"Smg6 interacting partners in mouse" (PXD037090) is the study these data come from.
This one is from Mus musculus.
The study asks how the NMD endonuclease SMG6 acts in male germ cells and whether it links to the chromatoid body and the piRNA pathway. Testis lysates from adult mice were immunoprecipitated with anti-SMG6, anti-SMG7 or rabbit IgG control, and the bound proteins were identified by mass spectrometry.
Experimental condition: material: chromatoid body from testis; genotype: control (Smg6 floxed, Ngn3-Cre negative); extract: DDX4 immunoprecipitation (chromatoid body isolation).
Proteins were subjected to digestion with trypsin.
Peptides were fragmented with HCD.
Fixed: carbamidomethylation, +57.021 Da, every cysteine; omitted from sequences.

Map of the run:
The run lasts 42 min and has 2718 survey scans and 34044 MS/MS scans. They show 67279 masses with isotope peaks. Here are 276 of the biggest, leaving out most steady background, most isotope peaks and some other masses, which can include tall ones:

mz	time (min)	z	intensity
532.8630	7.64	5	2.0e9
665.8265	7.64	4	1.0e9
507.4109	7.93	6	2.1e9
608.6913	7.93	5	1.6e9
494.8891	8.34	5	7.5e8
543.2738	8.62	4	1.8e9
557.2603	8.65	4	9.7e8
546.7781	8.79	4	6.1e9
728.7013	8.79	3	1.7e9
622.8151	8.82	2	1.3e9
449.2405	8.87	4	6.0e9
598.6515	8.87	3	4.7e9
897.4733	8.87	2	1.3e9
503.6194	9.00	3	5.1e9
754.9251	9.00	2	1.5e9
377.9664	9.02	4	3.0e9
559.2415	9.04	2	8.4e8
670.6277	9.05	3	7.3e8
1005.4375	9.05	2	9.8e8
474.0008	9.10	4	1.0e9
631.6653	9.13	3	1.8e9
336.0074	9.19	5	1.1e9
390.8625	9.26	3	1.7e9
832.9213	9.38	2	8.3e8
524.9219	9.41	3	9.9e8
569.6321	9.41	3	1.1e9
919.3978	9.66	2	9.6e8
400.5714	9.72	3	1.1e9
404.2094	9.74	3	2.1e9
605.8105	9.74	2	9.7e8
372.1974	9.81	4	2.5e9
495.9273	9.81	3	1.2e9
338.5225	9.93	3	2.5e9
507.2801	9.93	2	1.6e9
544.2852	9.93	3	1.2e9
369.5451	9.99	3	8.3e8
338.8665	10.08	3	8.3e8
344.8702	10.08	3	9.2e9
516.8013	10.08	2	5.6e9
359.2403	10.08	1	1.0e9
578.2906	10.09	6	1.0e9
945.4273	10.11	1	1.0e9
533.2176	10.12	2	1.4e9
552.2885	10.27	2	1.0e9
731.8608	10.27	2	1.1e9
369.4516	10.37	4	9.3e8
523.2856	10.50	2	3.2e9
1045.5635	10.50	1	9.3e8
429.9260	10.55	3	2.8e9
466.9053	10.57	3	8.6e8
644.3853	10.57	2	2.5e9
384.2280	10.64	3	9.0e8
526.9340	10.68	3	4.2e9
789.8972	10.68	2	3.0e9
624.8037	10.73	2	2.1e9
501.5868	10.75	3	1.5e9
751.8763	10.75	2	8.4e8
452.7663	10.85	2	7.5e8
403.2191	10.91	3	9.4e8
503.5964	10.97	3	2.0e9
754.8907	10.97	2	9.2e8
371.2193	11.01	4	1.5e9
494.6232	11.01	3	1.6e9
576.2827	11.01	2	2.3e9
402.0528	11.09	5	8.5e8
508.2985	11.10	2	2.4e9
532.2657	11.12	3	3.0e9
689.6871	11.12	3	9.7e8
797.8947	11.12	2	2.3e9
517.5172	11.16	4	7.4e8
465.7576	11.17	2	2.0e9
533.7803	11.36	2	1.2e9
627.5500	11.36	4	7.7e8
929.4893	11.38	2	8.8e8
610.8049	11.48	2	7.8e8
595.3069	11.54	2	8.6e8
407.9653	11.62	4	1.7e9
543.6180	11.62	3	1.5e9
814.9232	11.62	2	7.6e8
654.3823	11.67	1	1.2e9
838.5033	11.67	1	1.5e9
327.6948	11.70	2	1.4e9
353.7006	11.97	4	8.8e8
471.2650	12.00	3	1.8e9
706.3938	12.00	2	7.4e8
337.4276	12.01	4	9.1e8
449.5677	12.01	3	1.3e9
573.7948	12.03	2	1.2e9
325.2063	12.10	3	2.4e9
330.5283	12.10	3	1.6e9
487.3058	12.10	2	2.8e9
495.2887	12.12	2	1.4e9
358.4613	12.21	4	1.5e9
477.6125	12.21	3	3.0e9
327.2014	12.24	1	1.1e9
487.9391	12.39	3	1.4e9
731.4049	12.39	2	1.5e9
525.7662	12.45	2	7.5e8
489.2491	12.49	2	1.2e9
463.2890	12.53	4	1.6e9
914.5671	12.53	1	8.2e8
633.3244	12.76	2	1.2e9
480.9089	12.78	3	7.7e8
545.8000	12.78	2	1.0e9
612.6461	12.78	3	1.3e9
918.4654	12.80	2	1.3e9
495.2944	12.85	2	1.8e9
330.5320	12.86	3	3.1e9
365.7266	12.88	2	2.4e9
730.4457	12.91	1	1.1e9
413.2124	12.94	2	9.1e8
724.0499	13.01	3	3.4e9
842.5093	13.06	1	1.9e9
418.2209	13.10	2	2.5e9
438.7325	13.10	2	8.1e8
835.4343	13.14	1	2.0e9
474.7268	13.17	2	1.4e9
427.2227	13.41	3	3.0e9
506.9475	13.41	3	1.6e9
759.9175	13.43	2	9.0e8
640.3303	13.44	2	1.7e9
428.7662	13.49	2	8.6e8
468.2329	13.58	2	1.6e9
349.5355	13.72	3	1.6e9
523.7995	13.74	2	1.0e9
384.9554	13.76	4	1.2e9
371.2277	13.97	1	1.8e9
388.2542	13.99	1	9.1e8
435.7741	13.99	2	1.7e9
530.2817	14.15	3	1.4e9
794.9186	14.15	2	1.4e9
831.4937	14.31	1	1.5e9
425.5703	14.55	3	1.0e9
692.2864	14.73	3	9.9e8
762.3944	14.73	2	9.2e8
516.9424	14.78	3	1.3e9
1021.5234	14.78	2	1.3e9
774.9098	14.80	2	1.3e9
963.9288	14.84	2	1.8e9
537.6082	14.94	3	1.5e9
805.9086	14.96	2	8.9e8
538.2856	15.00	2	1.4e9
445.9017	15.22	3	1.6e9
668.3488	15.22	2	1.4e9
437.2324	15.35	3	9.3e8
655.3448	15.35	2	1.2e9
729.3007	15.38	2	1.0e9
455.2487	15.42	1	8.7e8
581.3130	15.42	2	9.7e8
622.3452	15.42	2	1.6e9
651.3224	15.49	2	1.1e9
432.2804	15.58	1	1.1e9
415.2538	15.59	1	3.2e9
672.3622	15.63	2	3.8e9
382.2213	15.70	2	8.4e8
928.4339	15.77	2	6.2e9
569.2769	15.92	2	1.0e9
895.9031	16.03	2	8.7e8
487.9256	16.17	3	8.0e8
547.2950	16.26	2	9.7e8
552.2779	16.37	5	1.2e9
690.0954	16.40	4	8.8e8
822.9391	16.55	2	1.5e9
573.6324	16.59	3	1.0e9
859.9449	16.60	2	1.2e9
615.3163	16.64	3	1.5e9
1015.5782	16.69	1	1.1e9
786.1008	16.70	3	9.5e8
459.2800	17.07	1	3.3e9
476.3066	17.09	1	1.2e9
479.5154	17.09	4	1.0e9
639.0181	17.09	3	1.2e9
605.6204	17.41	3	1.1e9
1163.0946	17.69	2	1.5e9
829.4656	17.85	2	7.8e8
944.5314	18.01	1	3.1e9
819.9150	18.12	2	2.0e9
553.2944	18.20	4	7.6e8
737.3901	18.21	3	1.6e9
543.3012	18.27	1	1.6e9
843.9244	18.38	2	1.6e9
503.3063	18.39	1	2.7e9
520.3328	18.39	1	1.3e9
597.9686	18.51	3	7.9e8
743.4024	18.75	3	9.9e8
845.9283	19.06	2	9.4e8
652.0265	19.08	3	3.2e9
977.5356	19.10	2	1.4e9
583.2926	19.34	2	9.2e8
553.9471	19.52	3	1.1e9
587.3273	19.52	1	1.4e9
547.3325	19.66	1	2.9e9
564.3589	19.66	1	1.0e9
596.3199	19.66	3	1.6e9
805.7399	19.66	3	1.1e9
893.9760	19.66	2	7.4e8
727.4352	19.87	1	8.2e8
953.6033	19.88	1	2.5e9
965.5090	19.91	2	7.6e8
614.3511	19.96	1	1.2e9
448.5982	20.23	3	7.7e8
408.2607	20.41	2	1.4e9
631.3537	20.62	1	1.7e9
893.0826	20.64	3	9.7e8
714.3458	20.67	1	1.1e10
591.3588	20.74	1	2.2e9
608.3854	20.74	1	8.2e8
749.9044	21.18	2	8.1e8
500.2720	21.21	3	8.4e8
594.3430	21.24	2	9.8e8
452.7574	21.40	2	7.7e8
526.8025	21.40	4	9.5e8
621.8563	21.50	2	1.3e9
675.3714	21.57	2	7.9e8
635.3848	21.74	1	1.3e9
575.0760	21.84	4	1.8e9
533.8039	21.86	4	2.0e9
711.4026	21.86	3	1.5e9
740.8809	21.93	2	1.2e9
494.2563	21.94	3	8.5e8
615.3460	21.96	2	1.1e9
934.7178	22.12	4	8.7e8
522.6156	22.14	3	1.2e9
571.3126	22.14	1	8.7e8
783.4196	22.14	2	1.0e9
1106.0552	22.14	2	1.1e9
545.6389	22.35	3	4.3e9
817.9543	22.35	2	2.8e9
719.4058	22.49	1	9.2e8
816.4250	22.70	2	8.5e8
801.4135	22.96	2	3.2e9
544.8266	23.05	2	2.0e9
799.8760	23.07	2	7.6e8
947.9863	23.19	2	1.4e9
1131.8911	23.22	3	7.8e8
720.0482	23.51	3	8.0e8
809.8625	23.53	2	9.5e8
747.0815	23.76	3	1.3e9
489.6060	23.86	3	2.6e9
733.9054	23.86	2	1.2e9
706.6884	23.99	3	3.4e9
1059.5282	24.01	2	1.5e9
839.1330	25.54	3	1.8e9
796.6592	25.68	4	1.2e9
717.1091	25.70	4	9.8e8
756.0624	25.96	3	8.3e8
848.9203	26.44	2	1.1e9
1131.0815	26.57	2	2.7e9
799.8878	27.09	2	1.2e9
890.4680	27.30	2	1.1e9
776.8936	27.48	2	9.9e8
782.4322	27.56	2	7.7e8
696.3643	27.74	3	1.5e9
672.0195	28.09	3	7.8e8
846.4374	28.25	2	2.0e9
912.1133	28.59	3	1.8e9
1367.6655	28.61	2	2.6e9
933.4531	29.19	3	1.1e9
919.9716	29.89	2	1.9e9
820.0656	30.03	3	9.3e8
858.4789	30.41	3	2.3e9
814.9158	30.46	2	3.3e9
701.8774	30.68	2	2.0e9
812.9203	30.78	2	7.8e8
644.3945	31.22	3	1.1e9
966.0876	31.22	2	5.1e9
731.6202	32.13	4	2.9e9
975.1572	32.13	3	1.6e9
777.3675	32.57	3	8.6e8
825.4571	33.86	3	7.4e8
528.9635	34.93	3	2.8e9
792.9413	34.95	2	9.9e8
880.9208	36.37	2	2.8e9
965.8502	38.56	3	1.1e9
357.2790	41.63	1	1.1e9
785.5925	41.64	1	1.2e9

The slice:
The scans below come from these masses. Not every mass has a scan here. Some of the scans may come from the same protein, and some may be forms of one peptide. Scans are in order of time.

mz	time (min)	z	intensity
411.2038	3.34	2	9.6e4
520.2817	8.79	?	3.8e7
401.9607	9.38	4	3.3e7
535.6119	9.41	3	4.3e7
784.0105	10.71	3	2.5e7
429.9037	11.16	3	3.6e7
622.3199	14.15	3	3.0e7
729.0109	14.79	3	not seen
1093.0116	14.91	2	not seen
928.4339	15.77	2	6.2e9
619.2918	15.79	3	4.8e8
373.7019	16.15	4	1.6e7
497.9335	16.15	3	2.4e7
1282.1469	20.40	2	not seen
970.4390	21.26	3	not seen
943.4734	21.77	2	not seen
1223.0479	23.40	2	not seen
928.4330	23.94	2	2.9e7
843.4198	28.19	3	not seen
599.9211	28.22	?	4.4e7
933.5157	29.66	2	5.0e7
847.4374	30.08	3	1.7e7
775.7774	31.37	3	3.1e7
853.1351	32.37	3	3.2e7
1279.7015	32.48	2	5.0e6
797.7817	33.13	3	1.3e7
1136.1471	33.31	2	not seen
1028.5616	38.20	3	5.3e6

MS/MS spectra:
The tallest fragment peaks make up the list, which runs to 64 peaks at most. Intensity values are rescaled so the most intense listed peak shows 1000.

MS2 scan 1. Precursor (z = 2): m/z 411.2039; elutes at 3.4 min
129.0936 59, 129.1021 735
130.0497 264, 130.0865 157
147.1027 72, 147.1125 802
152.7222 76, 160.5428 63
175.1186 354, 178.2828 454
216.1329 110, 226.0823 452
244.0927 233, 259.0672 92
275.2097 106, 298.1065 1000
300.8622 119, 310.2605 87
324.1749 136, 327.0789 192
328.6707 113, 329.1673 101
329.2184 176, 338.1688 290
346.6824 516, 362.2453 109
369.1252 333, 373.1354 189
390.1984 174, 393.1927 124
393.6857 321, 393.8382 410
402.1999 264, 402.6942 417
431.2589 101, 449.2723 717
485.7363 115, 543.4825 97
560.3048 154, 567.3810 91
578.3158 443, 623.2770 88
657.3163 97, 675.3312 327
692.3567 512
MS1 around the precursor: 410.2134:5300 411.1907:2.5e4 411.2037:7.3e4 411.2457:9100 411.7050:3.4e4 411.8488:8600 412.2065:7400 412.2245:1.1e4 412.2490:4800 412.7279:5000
What it could be:
- (ac)-SNESSKK [almost certain]
Protein: ADP/ATP translocase 4 (Slc25a31, Q3V132)
Explained peaks:
ion	m/z
y(1)-H2O	129.1021
b(1)	130.0497
y(1)-NH3	130.0865
y(1)	147.1125
y(4)-H2O^2	216.1329
b(2)-H2O	226.0823
b(2)	244.0927
y(2)	275.2097
y(6)-NH3^2	338.1688
y(6)^2	346.6824
b(3)	373.1354
prec-H2O^2	402.1999
prec-NH3^2	402.6942
y(4)-H2O	431.2589
y(4)	449.2723
y(5)-H2O	560.3048
y(5)	578.3158
y(6)-NH3	675.3312
y(6)	692.3567

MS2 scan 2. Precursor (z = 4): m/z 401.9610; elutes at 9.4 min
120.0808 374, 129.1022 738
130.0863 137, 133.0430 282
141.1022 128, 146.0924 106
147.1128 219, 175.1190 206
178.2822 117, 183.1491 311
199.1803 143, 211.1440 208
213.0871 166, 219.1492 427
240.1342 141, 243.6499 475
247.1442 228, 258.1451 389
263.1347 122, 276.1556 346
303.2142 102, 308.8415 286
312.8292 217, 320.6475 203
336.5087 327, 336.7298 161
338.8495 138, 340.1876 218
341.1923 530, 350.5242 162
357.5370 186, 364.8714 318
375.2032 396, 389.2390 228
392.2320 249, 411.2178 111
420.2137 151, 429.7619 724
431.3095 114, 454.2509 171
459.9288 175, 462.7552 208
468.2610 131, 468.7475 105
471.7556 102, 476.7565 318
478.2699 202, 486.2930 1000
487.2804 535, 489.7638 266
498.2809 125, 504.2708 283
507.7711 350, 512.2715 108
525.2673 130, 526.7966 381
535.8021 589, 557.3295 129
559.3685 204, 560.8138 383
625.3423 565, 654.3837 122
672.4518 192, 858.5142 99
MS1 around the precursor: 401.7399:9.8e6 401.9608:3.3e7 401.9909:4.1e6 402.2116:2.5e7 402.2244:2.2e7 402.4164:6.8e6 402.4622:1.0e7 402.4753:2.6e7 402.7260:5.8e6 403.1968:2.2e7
What it could be:
- FVQCPDGELQKRK [almost certain]
Protein: RuvB-like 2 (Ruvbl2, Q9WTM5)
Explained peaks:
ion	m/z
Imm-F	120.0808
y(1)-H2O	129.1022
y(1)-NH3	130.0863
Imm-C(cam)	133.0430
y(1)	147.1128
a(2)	219.1492
b(2)	247.1442
y(2)	303.2142
y(5)^2	336.7298
y(9)^3	357.5370
b(3)	375.2032
y(7)^2	429.7619
y(3)	431.3095
y(8)-H2O^2	478.2699
y(8)^2	487.2804
y(9)-H2O^2	526.7966
y(9)^2	535.8021
y(4)	559.3685
y(5)	672.4518
y(7)	858.5142

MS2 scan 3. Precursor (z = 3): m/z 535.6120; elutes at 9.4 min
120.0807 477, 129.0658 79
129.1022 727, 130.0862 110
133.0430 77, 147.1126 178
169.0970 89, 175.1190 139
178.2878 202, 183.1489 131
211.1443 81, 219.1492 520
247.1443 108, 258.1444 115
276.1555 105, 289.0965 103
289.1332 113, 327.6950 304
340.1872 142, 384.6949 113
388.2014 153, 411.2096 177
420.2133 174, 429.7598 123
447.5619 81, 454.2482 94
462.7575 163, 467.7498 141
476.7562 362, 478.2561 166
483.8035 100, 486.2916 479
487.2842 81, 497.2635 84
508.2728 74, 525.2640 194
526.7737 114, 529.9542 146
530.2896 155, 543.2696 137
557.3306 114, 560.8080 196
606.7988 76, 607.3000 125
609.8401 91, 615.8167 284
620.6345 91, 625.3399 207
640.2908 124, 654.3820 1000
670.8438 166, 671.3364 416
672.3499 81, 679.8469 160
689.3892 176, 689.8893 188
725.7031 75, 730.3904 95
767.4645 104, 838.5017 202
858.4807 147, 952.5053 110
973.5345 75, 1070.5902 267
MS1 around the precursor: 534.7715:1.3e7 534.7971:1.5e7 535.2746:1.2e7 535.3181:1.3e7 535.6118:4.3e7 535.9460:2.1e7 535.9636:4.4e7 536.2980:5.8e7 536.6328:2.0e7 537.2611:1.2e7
The same neutral mass as scan 2, at another charge and at about the same time. Shared peaks include that scan's b(2), y(1) and y(7)^2.
What it could be:
- FVQCPDGELQKRK [almost certain]
Protein: RuvB-like 2 (Ruvbl2, Q9WTM5)
Explained peaks:
ion	m/z
Imm-F	120.0807
y(1)-H2O	129.1022
y(1)-NH3	130.0862
Imm-C(cam)	133.0430
y(1)	147.1126
a(2)	219.1492
b(2)	247.1443
y(7)^2	429.7598
y(10)-NH3^2	607.3000
y(10)^2	615.8167
int PDGELQ	640.2908
y(11)-H2O^2	670.8438
y(11)-NH3^2	671.3364
y(11)^2	679.8469
y(8)	973.5345
y(9)	1070.5902

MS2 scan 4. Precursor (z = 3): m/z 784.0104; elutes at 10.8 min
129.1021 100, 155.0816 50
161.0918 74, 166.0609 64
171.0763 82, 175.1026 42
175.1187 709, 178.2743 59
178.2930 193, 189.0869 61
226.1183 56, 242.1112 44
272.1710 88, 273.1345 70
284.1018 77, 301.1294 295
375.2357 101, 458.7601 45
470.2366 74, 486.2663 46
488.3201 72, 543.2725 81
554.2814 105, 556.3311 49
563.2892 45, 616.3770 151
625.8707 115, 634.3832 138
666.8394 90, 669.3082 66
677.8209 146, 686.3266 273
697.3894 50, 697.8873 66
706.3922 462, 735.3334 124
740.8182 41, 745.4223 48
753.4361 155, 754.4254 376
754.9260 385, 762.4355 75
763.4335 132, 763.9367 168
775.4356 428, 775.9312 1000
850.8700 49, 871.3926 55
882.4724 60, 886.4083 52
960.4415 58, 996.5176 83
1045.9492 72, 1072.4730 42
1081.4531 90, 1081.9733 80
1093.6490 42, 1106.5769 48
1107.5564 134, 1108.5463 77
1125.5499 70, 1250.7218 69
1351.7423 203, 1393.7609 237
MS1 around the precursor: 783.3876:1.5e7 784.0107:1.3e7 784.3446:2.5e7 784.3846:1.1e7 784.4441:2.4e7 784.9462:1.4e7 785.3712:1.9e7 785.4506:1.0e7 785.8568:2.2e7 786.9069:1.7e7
What it could be:
- TSAGDFAAAREESADGTGADHGEK [highly likely]
Protein: Protein kintoun (Dnaaf2, Q8BPI1)
Explained peaks:
ion	m/z
y(1)-H2O	129.1021
a(2)	161.0918
b(2)-H2O	171.0763
b(2)	189.0869
b(3)-H2O	242.1112
y(4)	470.2366
y(17)^2	850.8700
y(9)	871.3926
y(18)^2	886.4083
y(21)^2	1045.9492
y(22)-H2O^2	1072.4730
y(22)^2	1081.4531
Looks chimeric with: VDNDENEHQLSLR, charge 2, m/z 784.87; its peaks: y(1) 175.1187, y(3) 375.2357, y(4) 488.3201, y(5) 616.3770, y(6) 753.4361, y(8) 996.5176

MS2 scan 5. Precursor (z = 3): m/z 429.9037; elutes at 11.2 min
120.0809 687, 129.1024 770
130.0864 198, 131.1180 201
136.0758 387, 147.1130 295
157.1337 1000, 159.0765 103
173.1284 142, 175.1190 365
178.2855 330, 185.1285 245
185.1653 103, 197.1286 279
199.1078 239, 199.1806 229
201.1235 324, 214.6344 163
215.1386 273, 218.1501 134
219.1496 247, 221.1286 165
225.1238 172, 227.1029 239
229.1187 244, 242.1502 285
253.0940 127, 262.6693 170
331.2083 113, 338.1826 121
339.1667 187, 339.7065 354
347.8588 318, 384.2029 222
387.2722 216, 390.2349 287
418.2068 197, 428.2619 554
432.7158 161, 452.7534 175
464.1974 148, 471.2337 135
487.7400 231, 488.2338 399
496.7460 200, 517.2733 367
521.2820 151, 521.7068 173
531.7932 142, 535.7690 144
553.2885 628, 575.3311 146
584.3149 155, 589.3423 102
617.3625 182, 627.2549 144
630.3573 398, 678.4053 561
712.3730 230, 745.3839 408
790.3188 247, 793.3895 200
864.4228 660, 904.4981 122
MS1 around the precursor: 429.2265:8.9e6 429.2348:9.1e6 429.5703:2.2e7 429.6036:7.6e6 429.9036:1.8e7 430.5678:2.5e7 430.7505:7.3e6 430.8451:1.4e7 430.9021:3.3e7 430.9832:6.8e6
What it could be:
- FVHPEPGHVLR [almost certain]
Protein: Protein kintoun (Dnaaf2, Q8BPI1)
Explained peaks:
ion	m/z
Imm-F	120.0809
y(1)	175.1190
a(2)	219.1496
y(4)^2	262.6693
y(6)^2	339.7065
y(9)^3	347.8588
b(3)	384.2029
y(3)	387.2722
y(8)^2	452.7534
y(9)^2	521.2820
y(6)	678.4053
y(8)	904.4981

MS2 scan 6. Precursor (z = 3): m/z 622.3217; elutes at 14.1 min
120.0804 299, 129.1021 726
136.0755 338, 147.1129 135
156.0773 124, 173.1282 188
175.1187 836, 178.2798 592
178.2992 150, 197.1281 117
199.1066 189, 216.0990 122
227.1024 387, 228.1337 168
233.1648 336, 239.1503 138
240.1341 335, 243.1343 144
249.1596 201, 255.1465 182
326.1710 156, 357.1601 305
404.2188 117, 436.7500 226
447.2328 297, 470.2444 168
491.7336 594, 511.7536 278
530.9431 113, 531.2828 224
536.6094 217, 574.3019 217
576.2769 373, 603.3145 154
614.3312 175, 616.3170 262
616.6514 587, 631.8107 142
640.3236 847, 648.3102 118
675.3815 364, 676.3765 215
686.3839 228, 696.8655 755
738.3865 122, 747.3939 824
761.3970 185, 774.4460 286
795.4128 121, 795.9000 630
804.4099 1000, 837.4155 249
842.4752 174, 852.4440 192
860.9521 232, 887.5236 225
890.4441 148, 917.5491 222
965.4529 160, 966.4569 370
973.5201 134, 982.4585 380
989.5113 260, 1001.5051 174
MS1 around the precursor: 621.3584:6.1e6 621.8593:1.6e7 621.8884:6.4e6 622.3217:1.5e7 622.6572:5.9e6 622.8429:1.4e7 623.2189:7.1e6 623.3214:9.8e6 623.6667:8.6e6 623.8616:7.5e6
What it could be:
- GSLNTLKEEGNLYRDR [almost certain]
Protein: Protein misato homolog 1 (Msto1, Q2YDW2)
Explained peaks:
ion	m/z
Imm-Y	136.0755
y(1)	175.1187
int NT	216.0990
int LN	228.1337
b(3)-H2O	240.1341
y(7)^2	447.2328
y(8)^2	511.7536
y(13)^3	536.6094
y(14)^3	574.3019
y(9)^2	576.2769
y(15)^3	603.3145
prec-H2O^3	616.3170
prec-NH3^3	616.6514
y(10)-NH3^2	631.8107
y(10)^2	640.3236
y(11)^2	696.8655
y(12)-H2O^2	738.3865
y(12)^2	747.3939
y(13)-NH3^2	795.9000
y(13)^2	804.4099
b(15)-NH3^2	837.4155
y(14)-NH3^2	852.4440
y(14)^2	860.9521
Looks chimeric with: VRVELSTGMPR, charge 2, m/z 622.84; its peaks: y(6) 648.3102, y(7) 761.3970, b(8) 842.4752, y(8) 890.4441, y(9) 989.5113

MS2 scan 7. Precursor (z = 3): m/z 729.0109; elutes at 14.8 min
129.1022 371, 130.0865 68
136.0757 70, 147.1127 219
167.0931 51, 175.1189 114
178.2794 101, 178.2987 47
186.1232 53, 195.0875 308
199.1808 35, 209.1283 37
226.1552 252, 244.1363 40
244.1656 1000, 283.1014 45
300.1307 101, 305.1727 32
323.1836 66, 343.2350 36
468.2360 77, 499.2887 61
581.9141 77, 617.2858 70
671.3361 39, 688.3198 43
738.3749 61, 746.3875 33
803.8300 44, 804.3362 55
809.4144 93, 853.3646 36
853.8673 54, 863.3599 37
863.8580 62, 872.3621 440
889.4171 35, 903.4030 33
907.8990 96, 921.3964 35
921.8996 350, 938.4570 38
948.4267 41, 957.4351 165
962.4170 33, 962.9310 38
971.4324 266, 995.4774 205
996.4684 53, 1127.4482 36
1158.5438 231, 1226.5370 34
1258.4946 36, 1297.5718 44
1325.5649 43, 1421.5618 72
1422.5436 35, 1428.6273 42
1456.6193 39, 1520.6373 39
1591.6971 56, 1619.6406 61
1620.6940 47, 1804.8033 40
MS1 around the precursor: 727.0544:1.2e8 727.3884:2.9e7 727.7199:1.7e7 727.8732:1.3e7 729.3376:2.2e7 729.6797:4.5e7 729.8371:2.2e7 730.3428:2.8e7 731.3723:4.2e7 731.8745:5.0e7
What it could be:
- HGKYMACCMLYRGDVVPK [highly likely]
Protein: Tubulin alpha-3 chain (Tuba3a, P05214) (or a close relative)
Explained peaks:
ion	m/z
y(1)-H2O	129.1022
y(1)-NH3	130.0865
Imm-Y	136.0757
y(1)	147.1127
a(2)	167.0931
int GK	186.1232
b(2)	195.0875
y(2)-H2O	226.1552
y(2)	244.1656
b(3)-H2O	305.1727
b(3)	323.1836
y(3)	343.2350
b(4)-H2O	468.2360
b(5)	617.2858
b(6)	688.3198
b(14)-H2O^2	863.3599
b(14)-NH3^2	863.8580
b(14)^2	872.3621
b(15)^2	921.8996
b(16)^2	971.4324

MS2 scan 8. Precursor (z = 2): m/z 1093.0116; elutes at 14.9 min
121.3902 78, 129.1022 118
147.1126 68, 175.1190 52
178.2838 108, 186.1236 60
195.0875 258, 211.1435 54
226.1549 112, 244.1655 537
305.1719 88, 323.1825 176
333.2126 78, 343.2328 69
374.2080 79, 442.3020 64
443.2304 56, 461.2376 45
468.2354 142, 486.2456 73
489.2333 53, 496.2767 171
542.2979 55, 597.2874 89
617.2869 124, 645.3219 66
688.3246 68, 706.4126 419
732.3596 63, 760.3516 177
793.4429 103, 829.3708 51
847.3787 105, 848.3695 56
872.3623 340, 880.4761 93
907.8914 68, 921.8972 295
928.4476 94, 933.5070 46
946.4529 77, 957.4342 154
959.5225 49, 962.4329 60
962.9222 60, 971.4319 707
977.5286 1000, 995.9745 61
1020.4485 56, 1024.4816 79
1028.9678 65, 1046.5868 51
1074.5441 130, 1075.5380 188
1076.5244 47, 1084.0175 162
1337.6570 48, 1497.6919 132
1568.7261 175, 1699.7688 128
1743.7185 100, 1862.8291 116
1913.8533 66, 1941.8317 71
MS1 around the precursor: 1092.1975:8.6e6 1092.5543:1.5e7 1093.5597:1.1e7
Same neutral mass as scan 7, at another charge and at about the same time. Shared peaks include that scan's b(5), b(6), b(14)^2, b(15)^2, b(16)^2, y(1), y(2) and y(3).
What it could be:
- HGKYMACCMLYRGDVVPK [almost certain]
Protein: Tubulin alpha-3 chain (Tuba3a, P05214) (or a close relative)
Explained peaks:
ion	m/z
y(1)-H2O	129.1022
y(1)	147.1126
int GK	186.1236
b(2)	195.0875
y(2)-H2O	226.1549
y(2)	244.1655
b(3)-H2O	305.1719
b(3)	323.1825
y(3)	343.2328
y(4)	442.3020
b(4)-H2O	468.2354
b(4)	486.2456
b(5)	617.2869
b(6)	688.3246
b(14)^2	872.3623
b(15)^2	921.8972
y(8)	933.5070
b(16)-H2O^2	962.4329
b(16)-NH3^2	962.9222
b(16)^2	971.4319
y(16)^2	995.9745
y(17)^2	1024.4816
y(9)	1046.5868
prec-H2O^2	1084.0175
y(11)	1337.6570
y(12)	1497.6919
y(13)	1568.7261
y(14)	1699.7688
b(14)	1743.7185
y(15)	1862.8291
a(16)	1913.8533
b(16)	1941.8317

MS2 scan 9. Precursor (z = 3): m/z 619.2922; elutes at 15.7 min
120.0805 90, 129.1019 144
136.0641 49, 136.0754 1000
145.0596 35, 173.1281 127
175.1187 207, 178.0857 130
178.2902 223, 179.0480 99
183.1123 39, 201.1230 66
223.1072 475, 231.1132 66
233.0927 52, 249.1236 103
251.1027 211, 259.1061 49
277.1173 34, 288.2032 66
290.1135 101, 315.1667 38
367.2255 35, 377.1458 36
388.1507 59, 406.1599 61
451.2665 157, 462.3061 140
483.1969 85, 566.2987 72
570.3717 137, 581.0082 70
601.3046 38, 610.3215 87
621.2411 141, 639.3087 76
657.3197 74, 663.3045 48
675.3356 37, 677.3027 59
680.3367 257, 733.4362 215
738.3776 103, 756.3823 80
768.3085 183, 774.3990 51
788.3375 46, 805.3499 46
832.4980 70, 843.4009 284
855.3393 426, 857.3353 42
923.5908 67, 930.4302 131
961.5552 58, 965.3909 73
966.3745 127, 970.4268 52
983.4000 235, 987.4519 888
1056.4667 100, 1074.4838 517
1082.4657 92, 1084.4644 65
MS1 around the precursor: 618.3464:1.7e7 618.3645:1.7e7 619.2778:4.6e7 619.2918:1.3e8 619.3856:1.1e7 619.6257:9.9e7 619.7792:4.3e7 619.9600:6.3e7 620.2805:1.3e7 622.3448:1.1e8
What it could be:
- VTQGTTSVVQSFNRGDC [almost certain]
Explained peaks:
ion	m/z
Imm-F	120.0805
a(2)	173.1281
y(1)	179.0480
b(2)-H2O	183.1123
b(2)	201.1230
int VQS	315.1667
y(8)-H2O^2	483.1969
y(5)	621.2411
b(7)-H2O	657.3197
b(7)	675.3356
b(8)-H2O	756.3823
y(6)	768.3085
b(8)	774.3990
y(7)	855.3393
y(8)-H2O	965.3909
y(8)-NH3	966.3745
y(8)	983.4000
y(9)	1082.4657

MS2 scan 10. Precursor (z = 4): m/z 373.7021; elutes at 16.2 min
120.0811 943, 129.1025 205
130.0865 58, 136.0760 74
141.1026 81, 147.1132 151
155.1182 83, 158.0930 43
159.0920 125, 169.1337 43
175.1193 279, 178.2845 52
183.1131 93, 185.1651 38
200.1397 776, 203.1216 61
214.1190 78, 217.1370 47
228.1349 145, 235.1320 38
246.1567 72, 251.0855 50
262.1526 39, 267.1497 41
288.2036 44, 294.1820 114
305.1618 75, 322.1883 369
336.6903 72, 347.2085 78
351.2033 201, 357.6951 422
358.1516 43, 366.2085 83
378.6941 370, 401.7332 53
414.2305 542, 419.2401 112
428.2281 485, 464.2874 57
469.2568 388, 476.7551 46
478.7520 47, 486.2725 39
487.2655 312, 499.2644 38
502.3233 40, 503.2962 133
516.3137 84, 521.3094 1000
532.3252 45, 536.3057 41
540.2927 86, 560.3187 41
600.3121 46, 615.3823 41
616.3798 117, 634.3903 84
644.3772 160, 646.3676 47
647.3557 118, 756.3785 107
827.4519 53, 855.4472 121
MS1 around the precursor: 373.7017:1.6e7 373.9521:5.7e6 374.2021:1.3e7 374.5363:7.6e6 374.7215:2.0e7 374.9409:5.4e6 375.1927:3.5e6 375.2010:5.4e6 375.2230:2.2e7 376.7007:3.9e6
What it could be:
- IYRHEGVPAFFR [almost certain]
Protein: ADP/ATP translocase 4 (Slc25a31, Q3V132)
Explained peaks:
ion	m/z
Imm-F	120.0811
Imm-Y	136.0760
y(1)-NH3	158.0930
y(1)	175.1193
y(3)^2	235.1320
y(2)-NH3	305.1618
y(2)	322.1883
b(6)^2	378.6941
b(7)^2	428.2281
y(3)	469.2568
b(8)^2	476.7551
y(4)	540.2927
b(6)	756.3785
a(7)	827.4519
b(7)	855.4472

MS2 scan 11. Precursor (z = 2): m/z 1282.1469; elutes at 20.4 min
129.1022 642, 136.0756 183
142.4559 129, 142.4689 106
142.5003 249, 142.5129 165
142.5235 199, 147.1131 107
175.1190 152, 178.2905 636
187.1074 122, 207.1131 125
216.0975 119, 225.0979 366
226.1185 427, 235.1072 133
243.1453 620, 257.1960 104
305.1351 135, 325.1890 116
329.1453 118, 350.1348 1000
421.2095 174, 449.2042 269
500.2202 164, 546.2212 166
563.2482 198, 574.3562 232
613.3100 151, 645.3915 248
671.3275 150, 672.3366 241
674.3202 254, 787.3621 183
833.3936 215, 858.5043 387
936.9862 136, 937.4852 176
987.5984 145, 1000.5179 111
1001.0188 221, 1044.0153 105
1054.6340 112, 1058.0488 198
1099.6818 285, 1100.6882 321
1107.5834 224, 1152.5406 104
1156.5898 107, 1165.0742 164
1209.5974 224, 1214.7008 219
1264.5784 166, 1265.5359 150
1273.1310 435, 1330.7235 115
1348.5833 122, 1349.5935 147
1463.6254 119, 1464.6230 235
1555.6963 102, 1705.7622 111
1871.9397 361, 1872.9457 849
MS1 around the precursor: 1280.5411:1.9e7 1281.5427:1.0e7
What it could be:
- SFDVNKPGCEVDDLKGGVAGGSILK isolated at M+1 [highly likely]
Protein: Eukaryotic translation initiation factor 2 subunit 3, Y-linked (Eif2s3y, Q9Z0N2) (or a close relative)
Explained peaks:
ion	m/z
y(1)-H2O	129.1022
y(1)	147.1131
a(2)	207.1131
b(2)	235.1072
int KGG	243.1453
int DVN	329.1453
b(3)	350.1348
a(4)	421.2095
b(4)	449.2042
b(5)-NH3	546.2212
b(5)	563.2482
y(6)	574.3562
y(7)	645.3915
b(6)-NH3	674.3202
y(10)	858.5043
y(20)^2	1000.5179
y(20)^2 M+1	1001.0188
y(12)	1099.6818
y(12) M+1	1100.6882
y(13)	1214.7008
prec-NH3^2	1273.1310
b(12)	1348.5833
b(12) M+1	1349.5935
b(13)	1463.6254
b(13) M+1	1464.6230
y(19)	1871.9397
y(19) M+1	1872.9457

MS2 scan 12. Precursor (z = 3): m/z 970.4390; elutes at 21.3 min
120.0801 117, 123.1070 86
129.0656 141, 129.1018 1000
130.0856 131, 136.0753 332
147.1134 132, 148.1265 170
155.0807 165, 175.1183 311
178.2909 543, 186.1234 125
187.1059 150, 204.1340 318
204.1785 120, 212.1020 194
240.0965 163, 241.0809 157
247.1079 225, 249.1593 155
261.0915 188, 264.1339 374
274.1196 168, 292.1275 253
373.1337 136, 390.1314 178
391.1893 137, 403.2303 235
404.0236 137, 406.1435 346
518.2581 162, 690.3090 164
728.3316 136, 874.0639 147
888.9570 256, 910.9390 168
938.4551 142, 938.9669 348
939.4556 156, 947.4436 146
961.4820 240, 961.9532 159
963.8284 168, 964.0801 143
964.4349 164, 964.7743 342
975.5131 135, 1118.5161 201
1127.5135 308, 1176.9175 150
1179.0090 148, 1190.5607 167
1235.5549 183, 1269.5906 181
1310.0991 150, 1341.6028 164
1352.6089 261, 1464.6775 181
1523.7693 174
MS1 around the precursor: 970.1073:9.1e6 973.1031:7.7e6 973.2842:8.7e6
What it could be:
- QYMEEENYDKIISECSKEIDAQGK isolated at M+2 [highly likely]
Protein: Mitochondrial import receptor subunit TOM70 (Tomm70, Q9CZW5)
Explained peaks:
ion	m/z
y(1)-H2O	129.1018
y(1)-NH3	130.0856
Imm-Y	136.0753
y(1)	147.1134
y(2)-H2O	186.1234
y(2)-NH3	187.1059
y(2)	204.1340
a(2)	264.1339
b(2)-H2O	274.1196
b(2)	292.1275
int EEN	373.1337
int MEE	390.1314
y(4)	403.2303
b(3)-NH3	406.1435
y(5)	518.2581
y(16)^2	910.9390
prec-NH3^3	964.0801
y(9)	975.5131
y(10)-NH3	1118.5161
b(22)^2	1352.6089
y(13)	1464.6775

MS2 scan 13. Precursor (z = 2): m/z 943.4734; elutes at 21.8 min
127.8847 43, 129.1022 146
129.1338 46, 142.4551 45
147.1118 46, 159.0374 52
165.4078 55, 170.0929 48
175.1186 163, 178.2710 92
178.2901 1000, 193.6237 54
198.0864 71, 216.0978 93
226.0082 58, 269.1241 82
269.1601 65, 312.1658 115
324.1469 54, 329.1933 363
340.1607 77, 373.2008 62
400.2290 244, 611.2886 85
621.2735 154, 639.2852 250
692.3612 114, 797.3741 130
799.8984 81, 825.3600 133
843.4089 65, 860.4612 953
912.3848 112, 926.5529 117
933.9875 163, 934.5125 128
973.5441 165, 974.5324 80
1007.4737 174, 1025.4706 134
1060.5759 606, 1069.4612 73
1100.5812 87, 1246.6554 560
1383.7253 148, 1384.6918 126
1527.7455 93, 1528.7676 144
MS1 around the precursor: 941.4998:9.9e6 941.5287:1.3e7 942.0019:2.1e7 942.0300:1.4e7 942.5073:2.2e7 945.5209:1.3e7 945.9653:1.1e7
What it could be:
- GGTAAGSHWSLPYSLAPGR isolated at M+1 [almost certain]
Protein: Protein kintoun (Dnaaf2, Q8BPI1)
Explained peaks:
ion	m/z
y(1)	175.1186
b(3)-H2O	198.0864
b(3)	216.0978
b(4)-H2O	269.1241
y(3)-NH3	312.1658
int HW	324.1469
y(3)	329.1933
b(5)-H2O	340.1607
y(4)	400.2290
a(8)	611.2886
b(8)-H2O	621.2735
b(8)	639.2852
y(12)^2	692.3612
y(15)^2	799.8984
b(9)	825.3600
y(8)	860.4612
b(10)	912.3848
y(9)	973.5441
b(11)-H2O	1007.4737
b(11)	1025.4706
y(10)	1060.5759
y(11)	1246.6554
y(12)	1383.7253

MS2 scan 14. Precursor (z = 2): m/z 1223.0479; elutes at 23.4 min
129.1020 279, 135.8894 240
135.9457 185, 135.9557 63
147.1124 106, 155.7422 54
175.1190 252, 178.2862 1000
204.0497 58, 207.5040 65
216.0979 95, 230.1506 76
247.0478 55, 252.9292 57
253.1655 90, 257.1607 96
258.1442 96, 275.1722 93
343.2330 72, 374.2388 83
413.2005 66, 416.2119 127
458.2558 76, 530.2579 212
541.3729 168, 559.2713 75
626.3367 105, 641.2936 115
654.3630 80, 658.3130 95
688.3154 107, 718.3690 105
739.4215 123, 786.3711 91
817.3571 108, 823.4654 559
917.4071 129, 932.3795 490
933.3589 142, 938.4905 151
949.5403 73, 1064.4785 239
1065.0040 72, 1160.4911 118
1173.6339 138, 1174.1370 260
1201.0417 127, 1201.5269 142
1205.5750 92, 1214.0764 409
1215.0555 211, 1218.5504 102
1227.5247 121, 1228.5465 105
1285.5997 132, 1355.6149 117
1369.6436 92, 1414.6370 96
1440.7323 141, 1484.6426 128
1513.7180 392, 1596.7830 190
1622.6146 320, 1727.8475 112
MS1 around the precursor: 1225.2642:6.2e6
What it could be:
- IRCEEEDVEMSEDAYTVLTR [highly likely]
Protein: RuvB-like 2 (Ruvbl2, Q9WTM5)
Explained peaks:
ion	m/z
y(1)	175.1190
b(2)-NH3	253.1655
b(3)-NH3	413.2005
b(4)	559.2713
b(5)	688.3154
b(6)	817.3571
y(7)	823.4654
b(7)	932.3795
y(8)	938.4905
b(9)	1160.4911
y(11)	1285.5997
y(12)	1414.6370
y(13)	1513.7180
b(13)	1622.6146

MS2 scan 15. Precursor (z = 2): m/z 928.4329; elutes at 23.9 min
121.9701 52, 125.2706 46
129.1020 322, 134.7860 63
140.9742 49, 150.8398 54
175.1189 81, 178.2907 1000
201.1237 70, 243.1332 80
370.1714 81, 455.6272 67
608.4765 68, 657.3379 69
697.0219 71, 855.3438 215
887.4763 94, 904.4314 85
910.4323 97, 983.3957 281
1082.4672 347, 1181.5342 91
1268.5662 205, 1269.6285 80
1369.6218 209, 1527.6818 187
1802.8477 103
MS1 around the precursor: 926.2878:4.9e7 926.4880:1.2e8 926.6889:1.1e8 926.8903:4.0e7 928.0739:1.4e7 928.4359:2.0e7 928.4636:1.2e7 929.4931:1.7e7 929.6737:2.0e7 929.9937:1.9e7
The same neutral mass as scan 9, at another charge, but 8 min later. Recurring here: that scan's b(2), y(7), y(8) and y(9).
What it could be:
- VTQGTTSVVQSFNRGDC [almost certain]
Explained peaks:
ion	m/z
b(2)	201.1237
y(7)	855.3438
y(8)	983.3957
y(9)	1082.4672
y(10)	1181.5342
y(11)	1268.5662
y(12)	1369.6218
y(14)	1527.6818

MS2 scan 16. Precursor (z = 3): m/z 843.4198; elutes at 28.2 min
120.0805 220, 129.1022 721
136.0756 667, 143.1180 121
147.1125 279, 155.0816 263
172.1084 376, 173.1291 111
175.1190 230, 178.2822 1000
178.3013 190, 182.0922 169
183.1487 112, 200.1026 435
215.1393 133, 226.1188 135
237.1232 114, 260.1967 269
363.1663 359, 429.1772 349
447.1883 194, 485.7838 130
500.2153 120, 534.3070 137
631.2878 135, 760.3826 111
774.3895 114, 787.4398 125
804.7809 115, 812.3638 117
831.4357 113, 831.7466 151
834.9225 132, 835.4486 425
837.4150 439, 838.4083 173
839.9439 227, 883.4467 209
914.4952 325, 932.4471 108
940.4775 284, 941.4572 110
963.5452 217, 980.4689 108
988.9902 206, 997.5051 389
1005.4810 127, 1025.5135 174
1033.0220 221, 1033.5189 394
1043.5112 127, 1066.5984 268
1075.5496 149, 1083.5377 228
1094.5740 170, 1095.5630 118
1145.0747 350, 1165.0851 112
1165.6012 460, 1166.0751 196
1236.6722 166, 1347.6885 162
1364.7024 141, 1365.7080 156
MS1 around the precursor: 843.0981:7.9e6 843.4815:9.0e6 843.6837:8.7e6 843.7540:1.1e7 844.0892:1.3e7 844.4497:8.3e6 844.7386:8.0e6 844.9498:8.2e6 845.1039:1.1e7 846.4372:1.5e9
What it could be:
- QAYTANNSSQVQAAMKGFEEIIK [almost certain]
Protein: Mitochondrial import receptor subunit TOM70 (Tomm70, Q9CZW5)
Explained peaks:
ion	m/z
Imm-F	120.0805
y(1)-H2O	129.1022
Imm-Y	136.0756
y(1)	147.1125
a(2)	172.1084
b(2)-H2O	182.0922
b(2)	200.1026
y(2)	260.1967
b(3)	363.1663
b(4)-NH3	447.1883
b(6)-H2O	631.2878
y(15)-NH3^2	831.4357
y(7)	835.4486
prec-H2O^3	837.4150
b(16)-H2O^2	838.4083
y(15)^2	839.9439
y(16)^2	883.4467
y(17)^2	940.4775
y(8)	963.5452
y(18)-NH3^2	988.9902
y(18)^2	997.5051
y(19)^2	1033.0220
y(19)^2 M+1	1033.5189
y(20)^2	1083.5377
y(9)	1094.5740
y(21)^2	1165.0851
y(11)	1236.6722
y(12)-NH3	1347.6885
y(12)	1364.7024
y(12) M+1	1365.7080

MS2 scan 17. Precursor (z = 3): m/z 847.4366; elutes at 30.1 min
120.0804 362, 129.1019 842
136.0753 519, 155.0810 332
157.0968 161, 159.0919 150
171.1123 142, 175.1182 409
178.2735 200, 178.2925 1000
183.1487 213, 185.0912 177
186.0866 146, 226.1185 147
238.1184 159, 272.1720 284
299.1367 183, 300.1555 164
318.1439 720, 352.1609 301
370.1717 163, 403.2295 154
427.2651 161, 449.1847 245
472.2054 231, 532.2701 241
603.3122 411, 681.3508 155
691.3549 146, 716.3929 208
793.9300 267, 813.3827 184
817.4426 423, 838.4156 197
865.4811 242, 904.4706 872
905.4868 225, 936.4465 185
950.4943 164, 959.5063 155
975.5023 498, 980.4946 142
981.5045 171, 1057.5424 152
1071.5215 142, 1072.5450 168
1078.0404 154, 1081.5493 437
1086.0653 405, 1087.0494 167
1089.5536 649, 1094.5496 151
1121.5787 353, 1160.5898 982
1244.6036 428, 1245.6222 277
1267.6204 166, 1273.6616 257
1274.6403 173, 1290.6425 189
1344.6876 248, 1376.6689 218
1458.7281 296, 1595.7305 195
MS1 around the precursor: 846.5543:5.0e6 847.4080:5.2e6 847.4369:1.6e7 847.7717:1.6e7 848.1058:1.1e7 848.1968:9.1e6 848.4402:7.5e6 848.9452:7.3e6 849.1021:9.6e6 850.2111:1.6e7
What it could be:
- GGPSAGDVEAIKNAIANASTLAEVER [almost certain]
Protein: U2 small nuclear ribonucleoprotein A' (Snrpa1, P57784)
Explained peaks:
ion	m/z
int GP	155.0810
int PS-CO	157.0968
y(1)	175.1182
int PS	185.0912
int NA	186.0866
b(4)	299.1367
int VEA	300.1555
b(5)-H2O	352.1609
b(5)	370.1717
y(3)	403.2295
int AIKN	427.2651
y(4)	532.2701
y(5)	603.3122
y(6)	716.3929
y(15)^2	793.9300
y(7)	817.4426
y(8)	904.4706
b(11)-H2O	936.4465
y(18)^2	950.4943
y(9)	975.5023
y(20)^2	1057.5424
y(10)-H2O	1071.5215
y(10)-NH3	1072.5450
y(21)^2	1086.0653
y(10)	1089.5536
y(22)^2	1121.5787
y(11)	1160.5898
b(14)	1267.6204
y(12)	1273.6616
y(13)	1344.6876
y(14)	1458.7281

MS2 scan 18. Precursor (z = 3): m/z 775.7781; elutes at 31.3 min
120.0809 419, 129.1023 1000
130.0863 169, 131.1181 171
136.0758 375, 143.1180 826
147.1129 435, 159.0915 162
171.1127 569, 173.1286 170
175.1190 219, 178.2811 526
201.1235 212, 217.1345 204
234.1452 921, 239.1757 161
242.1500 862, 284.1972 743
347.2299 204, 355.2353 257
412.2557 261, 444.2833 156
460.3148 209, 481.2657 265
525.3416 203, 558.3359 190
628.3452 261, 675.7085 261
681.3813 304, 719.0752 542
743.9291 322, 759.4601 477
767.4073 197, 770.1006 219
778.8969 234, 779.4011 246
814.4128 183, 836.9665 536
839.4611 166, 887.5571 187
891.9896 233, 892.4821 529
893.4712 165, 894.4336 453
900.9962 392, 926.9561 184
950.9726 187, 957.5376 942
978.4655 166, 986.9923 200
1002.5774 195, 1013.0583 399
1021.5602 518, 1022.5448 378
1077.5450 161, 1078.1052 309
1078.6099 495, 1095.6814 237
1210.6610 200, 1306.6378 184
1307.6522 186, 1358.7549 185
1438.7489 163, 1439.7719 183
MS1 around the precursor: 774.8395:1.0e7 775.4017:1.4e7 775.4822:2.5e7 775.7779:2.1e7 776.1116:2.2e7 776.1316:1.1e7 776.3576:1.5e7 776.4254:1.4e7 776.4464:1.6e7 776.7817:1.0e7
What it could be:
- GLLQLQWKQDLDKGLELISK [almost certain]
Protein: Mitochondrial import receptor subunit TOM70 (Tomm70, Q9CZW5)
Explained peaks:
ion	m/z
y(1)-H2O	129.1023
y(1)-NH3	130.0863
a(2)	143.1180
y(1)	147.1129
Imm-W	159.0915
b(2)	171.1127
int IS-CO	173.1286
int IS	201.1235
y(2)	234.1452
int LQ	242.1500
b(3)	284.1972
y(3)	347.2299
int LLQ	355.2353
b(4)	412.2557
y(8)^2	444.2833
y(4)	460.3148
b(5)	525.3416
y(10)^2	558.3359
y(17)^3	681.3813
y(18)^3	719.0752
y(13)^2	743.9291
y(7)	759.4601
prec-NH3^3	770.1006
y(14)^2	836.9665
y(8)	887.5571
y(15)-H2O^2	891.9896
y(15)-NH3^2	892.4821
y(15)^2	900.9962
y(16)^2	957.5376
y(9)	1002.5774
y(17)-NH3^2	1013.0583
y(17)^2	1021.5602
y(18)^2	1078.1052
b(9)-NH3	1078.6099
b(10)	1210.6610
y(12)	1358.7549

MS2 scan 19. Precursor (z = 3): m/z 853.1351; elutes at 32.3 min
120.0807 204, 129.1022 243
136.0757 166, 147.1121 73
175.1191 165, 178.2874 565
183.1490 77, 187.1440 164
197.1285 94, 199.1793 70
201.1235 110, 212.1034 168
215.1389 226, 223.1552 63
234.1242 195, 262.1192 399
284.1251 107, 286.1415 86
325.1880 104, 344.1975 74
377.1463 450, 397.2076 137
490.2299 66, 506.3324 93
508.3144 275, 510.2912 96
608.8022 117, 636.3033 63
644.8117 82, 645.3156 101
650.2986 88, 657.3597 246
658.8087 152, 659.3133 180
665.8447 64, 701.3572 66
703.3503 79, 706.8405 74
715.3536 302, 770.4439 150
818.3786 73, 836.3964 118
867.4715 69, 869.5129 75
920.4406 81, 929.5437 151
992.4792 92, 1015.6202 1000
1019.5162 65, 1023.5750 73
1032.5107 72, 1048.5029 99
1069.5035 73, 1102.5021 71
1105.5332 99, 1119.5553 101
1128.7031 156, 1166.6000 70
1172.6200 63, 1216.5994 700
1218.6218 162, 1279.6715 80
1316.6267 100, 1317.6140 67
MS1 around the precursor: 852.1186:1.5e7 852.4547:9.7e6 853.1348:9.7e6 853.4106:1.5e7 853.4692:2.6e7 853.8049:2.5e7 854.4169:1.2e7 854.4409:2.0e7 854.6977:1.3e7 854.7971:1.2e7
What it could be:
- ITFEKEGDQGPNIIPADIIFIVK [highly likely]
Protein: DnaJ homolog subfamily B member 13 (Dnajb13, Q80Y75)
Explained peaks:
ion	m/z
Imm-F	120.0807
y(1)-H2O	129.1022
y(1)	147.1121
a(2)	187.1440
b(2)-H2O	197.1285
b(2)	215.1389
int PAD	284.1251
int PNI	325.1880
b(3)-H2O	344.1975
int IPAD	397.2076
y(4)	506.3324
y(9)^2	508.3144
int PADII	510.2912
b(12)-NH3^2	650.2986
int PADIIF	657.3597
b(12)^2	658.8087
b(12)^2 M+1	659.3133
b(13)-NH3^2	706.8405
b(13)^2	715.3536
b(8)	920.4406
y(9)	1015.6202
b(9)	1048.5029
b(10)	1105.5332
y(10)	1128.7031
b(12)	1316.6267

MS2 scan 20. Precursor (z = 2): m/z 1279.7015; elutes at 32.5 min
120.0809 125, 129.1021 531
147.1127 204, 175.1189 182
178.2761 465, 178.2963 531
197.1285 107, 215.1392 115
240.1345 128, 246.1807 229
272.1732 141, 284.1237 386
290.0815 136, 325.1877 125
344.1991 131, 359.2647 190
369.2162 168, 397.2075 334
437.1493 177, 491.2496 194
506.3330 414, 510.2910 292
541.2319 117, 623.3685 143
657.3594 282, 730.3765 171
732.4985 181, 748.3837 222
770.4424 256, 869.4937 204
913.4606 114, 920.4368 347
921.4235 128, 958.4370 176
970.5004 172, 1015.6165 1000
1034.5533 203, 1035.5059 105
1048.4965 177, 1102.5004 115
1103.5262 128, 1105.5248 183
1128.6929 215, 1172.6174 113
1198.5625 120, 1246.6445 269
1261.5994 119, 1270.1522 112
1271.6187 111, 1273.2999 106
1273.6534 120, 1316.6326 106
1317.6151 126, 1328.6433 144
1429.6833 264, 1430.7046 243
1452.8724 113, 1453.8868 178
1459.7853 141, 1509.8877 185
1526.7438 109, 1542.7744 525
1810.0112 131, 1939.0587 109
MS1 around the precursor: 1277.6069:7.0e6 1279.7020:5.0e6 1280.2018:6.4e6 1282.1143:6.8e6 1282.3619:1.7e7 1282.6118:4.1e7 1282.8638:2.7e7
What it could be:
- ITFEKEGDQGPNIIPADIIFIVK isolated at M+1 [almost certain]
Protein: DnaJ homolog subfamily B member 13 (Dnajb13, Q80Y75)
Explained peaks:
ion	m/z
Imm-F	120.0809
y(1)-H2O	129.1021
y(1)	147.1127
b(2)-H2O	197.1285
b(2)	215.1392
y(2)	246.1807
int PAD	284.1237
int PNI	325.1877
b(3)-H2O	344.1991
y(3)	359.2647
int IPAD	397.2075
b(4)	491.2496
y(4)	506.3330
int PADII	510.2910
int PADIIF	657.3594
b(6)-H2O	730.3765
y(6)	732.4985
b(6)	748.3837
b(17)^2	913.4606
b(8)	920.4368
y(9)	1015.6165
b(9)	1048.4965
b(10)	1105.5248
y(10)	1128.6929
b(12)	1316.6326
b(13)	1429.6833
y(13)	1452.8724
y(13) M+1	1453.8868
y(14)	1509.8877
b(14)	1542.7744
y(17)	1810.0112
y(18)	1939.0587

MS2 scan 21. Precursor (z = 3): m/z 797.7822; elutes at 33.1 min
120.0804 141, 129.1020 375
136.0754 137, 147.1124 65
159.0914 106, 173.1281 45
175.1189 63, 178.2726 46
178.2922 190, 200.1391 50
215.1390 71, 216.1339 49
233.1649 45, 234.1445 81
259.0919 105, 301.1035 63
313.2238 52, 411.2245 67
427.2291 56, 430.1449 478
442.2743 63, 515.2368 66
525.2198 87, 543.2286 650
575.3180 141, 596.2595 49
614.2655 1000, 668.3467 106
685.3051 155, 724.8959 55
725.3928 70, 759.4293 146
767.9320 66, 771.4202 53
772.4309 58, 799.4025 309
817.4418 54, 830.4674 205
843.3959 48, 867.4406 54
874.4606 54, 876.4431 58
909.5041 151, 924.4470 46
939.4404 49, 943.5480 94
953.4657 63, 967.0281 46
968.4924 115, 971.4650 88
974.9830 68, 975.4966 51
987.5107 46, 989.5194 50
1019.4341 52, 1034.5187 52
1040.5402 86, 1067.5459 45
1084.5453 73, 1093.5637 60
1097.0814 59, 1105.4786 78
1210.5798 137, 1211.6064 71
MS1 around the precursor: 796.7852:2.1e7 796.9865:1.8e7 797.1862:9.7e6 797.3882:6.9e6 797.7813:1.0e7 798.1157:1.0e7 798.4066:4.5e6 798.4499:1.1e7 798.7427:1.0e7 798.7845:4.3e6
What it could be:
- KALFDPVSFSKDLLAGGVAAAVSK [highly likely]
Protein: ADP/ATP translocase 4 (Slc25a31, Q3V132)
Explained peaks:
ion	m/z
Imm-F	120.0804
y(1)-H2O	129.1020
y(1)	147.1124
b(2)	200.1391
y(2)-H2O	216.1339
y(2)	234.1445
b(3)	313.2238
b(4)-H2O	442.2743
b(5)	575.3180
b(12)^2	668.3467
b(13)^2	724.8959
b(13)^2 M+1	725.3928
y(9)	759.4293
b(14)-H2O^2	772.4309
y(10)	830.4674
y(11)	943.5480
b(9)-H2O	987.5107

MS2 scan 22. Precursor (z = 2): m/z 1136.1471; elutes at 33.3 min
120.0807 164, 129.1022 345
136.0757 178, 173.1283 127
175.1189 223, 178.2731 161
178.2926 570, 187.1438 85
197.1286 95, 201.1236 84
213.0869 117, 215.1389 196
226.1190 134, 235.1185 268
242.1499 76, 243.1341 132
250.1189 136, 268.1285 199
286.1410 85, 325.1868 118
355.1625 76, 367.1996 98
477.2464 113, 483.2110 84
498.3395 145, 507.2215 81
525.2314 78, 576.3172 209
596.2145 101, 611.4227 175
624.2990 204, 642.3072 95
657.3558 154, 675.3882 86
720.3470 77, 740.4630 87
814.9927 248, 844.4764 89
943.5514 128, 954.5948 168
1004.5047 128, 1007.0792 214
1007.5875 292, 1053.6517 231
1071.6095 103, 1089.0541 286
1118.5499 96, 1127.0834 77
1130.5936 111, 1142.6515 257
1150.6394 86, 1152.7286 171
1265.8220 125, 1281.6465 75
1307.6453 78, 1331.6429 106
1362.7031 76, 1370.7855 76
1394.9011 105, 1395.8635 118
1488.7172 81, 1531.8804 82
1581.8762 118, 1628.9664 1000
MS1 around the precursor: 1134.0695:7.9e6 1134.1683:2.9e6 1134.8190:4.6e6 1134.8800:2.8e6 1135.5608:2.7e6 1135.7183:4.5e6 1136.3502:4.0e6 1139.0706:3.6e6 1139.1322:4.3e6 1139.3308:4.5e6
What it could be:
- DAAPSTVPHELVVTIELPLLR isolated at M+1 [almost certain]
Protein: Protein kintoun (Dnaaf2, Q8BPI1)
Explained peaks:
ion	m/z
y(1)	175.1189
int PST-H2O	268.1285
int PST	286.1410
b(4)	355.1625
int PHEL	477.2464
y(4)	498.3395
b(6)-H2O	525.2314
y(5)	611.4227
b(7)-H2O	624.2990
b(7)	642.3072
y(6)	740.4630
y(14)^2	814.9927
y(8)	954.5948
y(18)^2	1007.0792
y(18)^2 M+1	1007.5875
y(9)	1053.6517
b(11)	1118.5499
y(10)	1152.7286
y(11)	1265.8220
y(14)	1628.9664

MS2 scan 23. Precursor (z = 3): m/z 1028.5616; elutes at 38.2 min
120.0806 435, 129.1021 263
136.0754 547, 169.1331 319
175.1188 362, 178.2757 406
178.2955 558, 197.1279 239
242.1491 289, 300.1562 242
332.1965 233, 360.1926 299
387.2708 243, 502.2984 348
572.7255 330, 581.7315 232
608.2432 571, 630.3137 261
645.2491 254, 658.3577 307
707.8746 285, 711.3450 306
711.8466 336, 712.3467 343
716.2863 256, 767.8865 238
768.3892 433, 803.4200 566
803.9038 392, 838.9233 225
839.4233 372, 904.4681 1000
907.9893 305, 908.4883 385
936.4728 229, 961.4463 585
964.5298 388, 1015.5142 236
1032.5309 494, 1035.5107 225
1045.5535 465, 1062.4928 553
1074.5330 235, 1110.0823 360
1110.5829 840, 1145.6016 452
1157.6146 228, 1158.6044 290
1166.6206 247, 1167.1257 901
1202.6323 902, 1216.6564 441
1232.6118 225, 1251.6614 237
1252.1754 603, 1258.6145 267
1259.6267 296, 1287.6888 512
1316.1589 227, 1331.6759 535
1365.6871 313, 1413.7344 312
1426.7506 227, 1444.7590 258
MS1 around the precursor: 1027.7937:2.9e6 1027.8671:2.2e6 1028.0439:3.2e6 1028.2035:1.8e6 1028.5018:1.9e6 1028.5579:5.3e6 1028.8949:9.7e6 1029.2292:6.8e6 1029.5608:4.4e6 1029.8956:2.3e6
What it could be:
- IAGITAMLQQSLEGLLLEGLQTSDVDIVR [highly likely]
Protein: Conserved oligomeric Golgi complex subunit 2 (Cog2, Q921L5)
Explained peaks:
ion	m/z
y(1)	175.1188
b(3)	242.1491
int LEG	300.1562
y(3)	387.2708
y(4)	502.2984
b(7)	658.3577
y(7)	803.4200
y(8)	904.4681
y(9)	1032.5309
y(10)	1145.6016
y(11)	1202.6323
y(12)	1331.6759
b(14)	1413.7344
y(13)-H2O	1426.7506
y(13)	1444.7590

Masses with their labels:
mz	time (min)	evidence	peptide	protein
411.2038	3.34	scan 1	(ac)-SNESSKK	Slc25a31
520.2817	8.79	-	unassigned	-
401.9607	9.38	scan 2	FVQCPDGELQKRK	Ruvbl2
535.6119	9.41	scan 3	FVQCPDGELQKRK	Ruvbl2
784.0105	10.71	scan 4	TSAGDFAAAREESADGTGADHGEK	Dnaaf2
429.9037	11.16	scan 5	FVHPEPGHVLR	Dnaaf2
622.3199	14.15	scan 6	GSLNTLKEEGNLYRDR	Msto1
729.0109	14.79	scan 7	HGKYMACCMLYRGDVVPK	Tuba3a (or a close relative)
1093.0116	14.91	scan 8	HGKYMACCMLYRGDVVPK	Tuba3a (or a close relative)
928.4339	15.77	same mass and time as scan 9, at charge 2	VTQGTTSVVQSFNRGDC	-
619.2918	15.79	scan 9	VTQGTTSVVQSFNRGDC	-
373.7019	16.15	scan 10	IYRHEGVPAFFR	Slc25a31
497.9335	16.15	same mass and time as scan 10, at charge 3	IYRHEGVPAFFR	Slc25a31
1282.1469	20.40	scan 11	SFDVNKPGCEVDDLKGGVAGGSILK isolated at M+1	Eif2s3y (or a close relative)
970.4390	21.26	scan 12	QYMEEENYDKIISECSKEIDAQGK isolated at M+2	Tomm70
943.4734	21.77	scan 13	GGTAAGSHWSLPYSLAPGR isolated at M+1	Dnaaf2
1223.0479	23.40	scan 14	IRCEEEDVEMSEDAYTVLTR	Ruvbl2
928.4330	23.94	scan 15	VTQGTTSVVQSFNRGDC	-
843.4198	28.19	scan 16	QAYTANNSSQVQAAMKGFEEIIK	Tomm70
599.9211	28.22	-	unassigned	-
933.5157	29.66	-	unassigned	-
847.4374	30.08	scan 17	GGPSAGDVEAIKNAIANASTLAEVER	Snrpa1
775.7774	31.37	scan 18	GLLQLQWKQDLDKGLELISK	Tomm70
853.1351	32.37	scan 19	ITFEKEGDQGPNIIPADIIFIVK	Dnajb13
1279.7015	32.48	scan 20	ITFEKEGDQGPNIIPADIIFIVK isolated at M+1	Dnajb13
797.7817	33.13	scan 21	KALFDPVSFSKDLLAGGVAAAVSK	Slc25a31
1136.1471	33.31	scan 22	DAAPSTVPHELVVTIELPLLR isolated at M+1	Dnaaf2
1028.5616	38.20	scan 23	IAGITAMLQQSLEGLLLEGLQTSDVDIVR	Cog2

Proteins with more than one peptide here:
- Scans 1, 10 and 21: 3 peptides of ADP/ATP translocase 4 (Slc25a31, Q3V132). These scans cover residues 2-8, 13-36 and 272-283 of its 320 residues.
- Scans 2, 3 and 14: 2 peptides of RuvB-like 2 (Ruvbl2, Q9WTM5). These scans cover residues 224-236 and 373-392 of its 463 residues.
- Scans 4, 5, 13 and 22: 4 peptides of Protein kintoun (Dnaaf2, Q8BPI1). These scans cover residues 69-79, 110-128, 277-297 and 381-404 of its 814 residues.
- Scans 12, 16 and 18: 3 peptides of Mitochondrial import receptor subunit TOM70 (Tomm70, Q9CZW5). These scans cover residues 306-329, 451-473 and 520-539 of its 611 residues.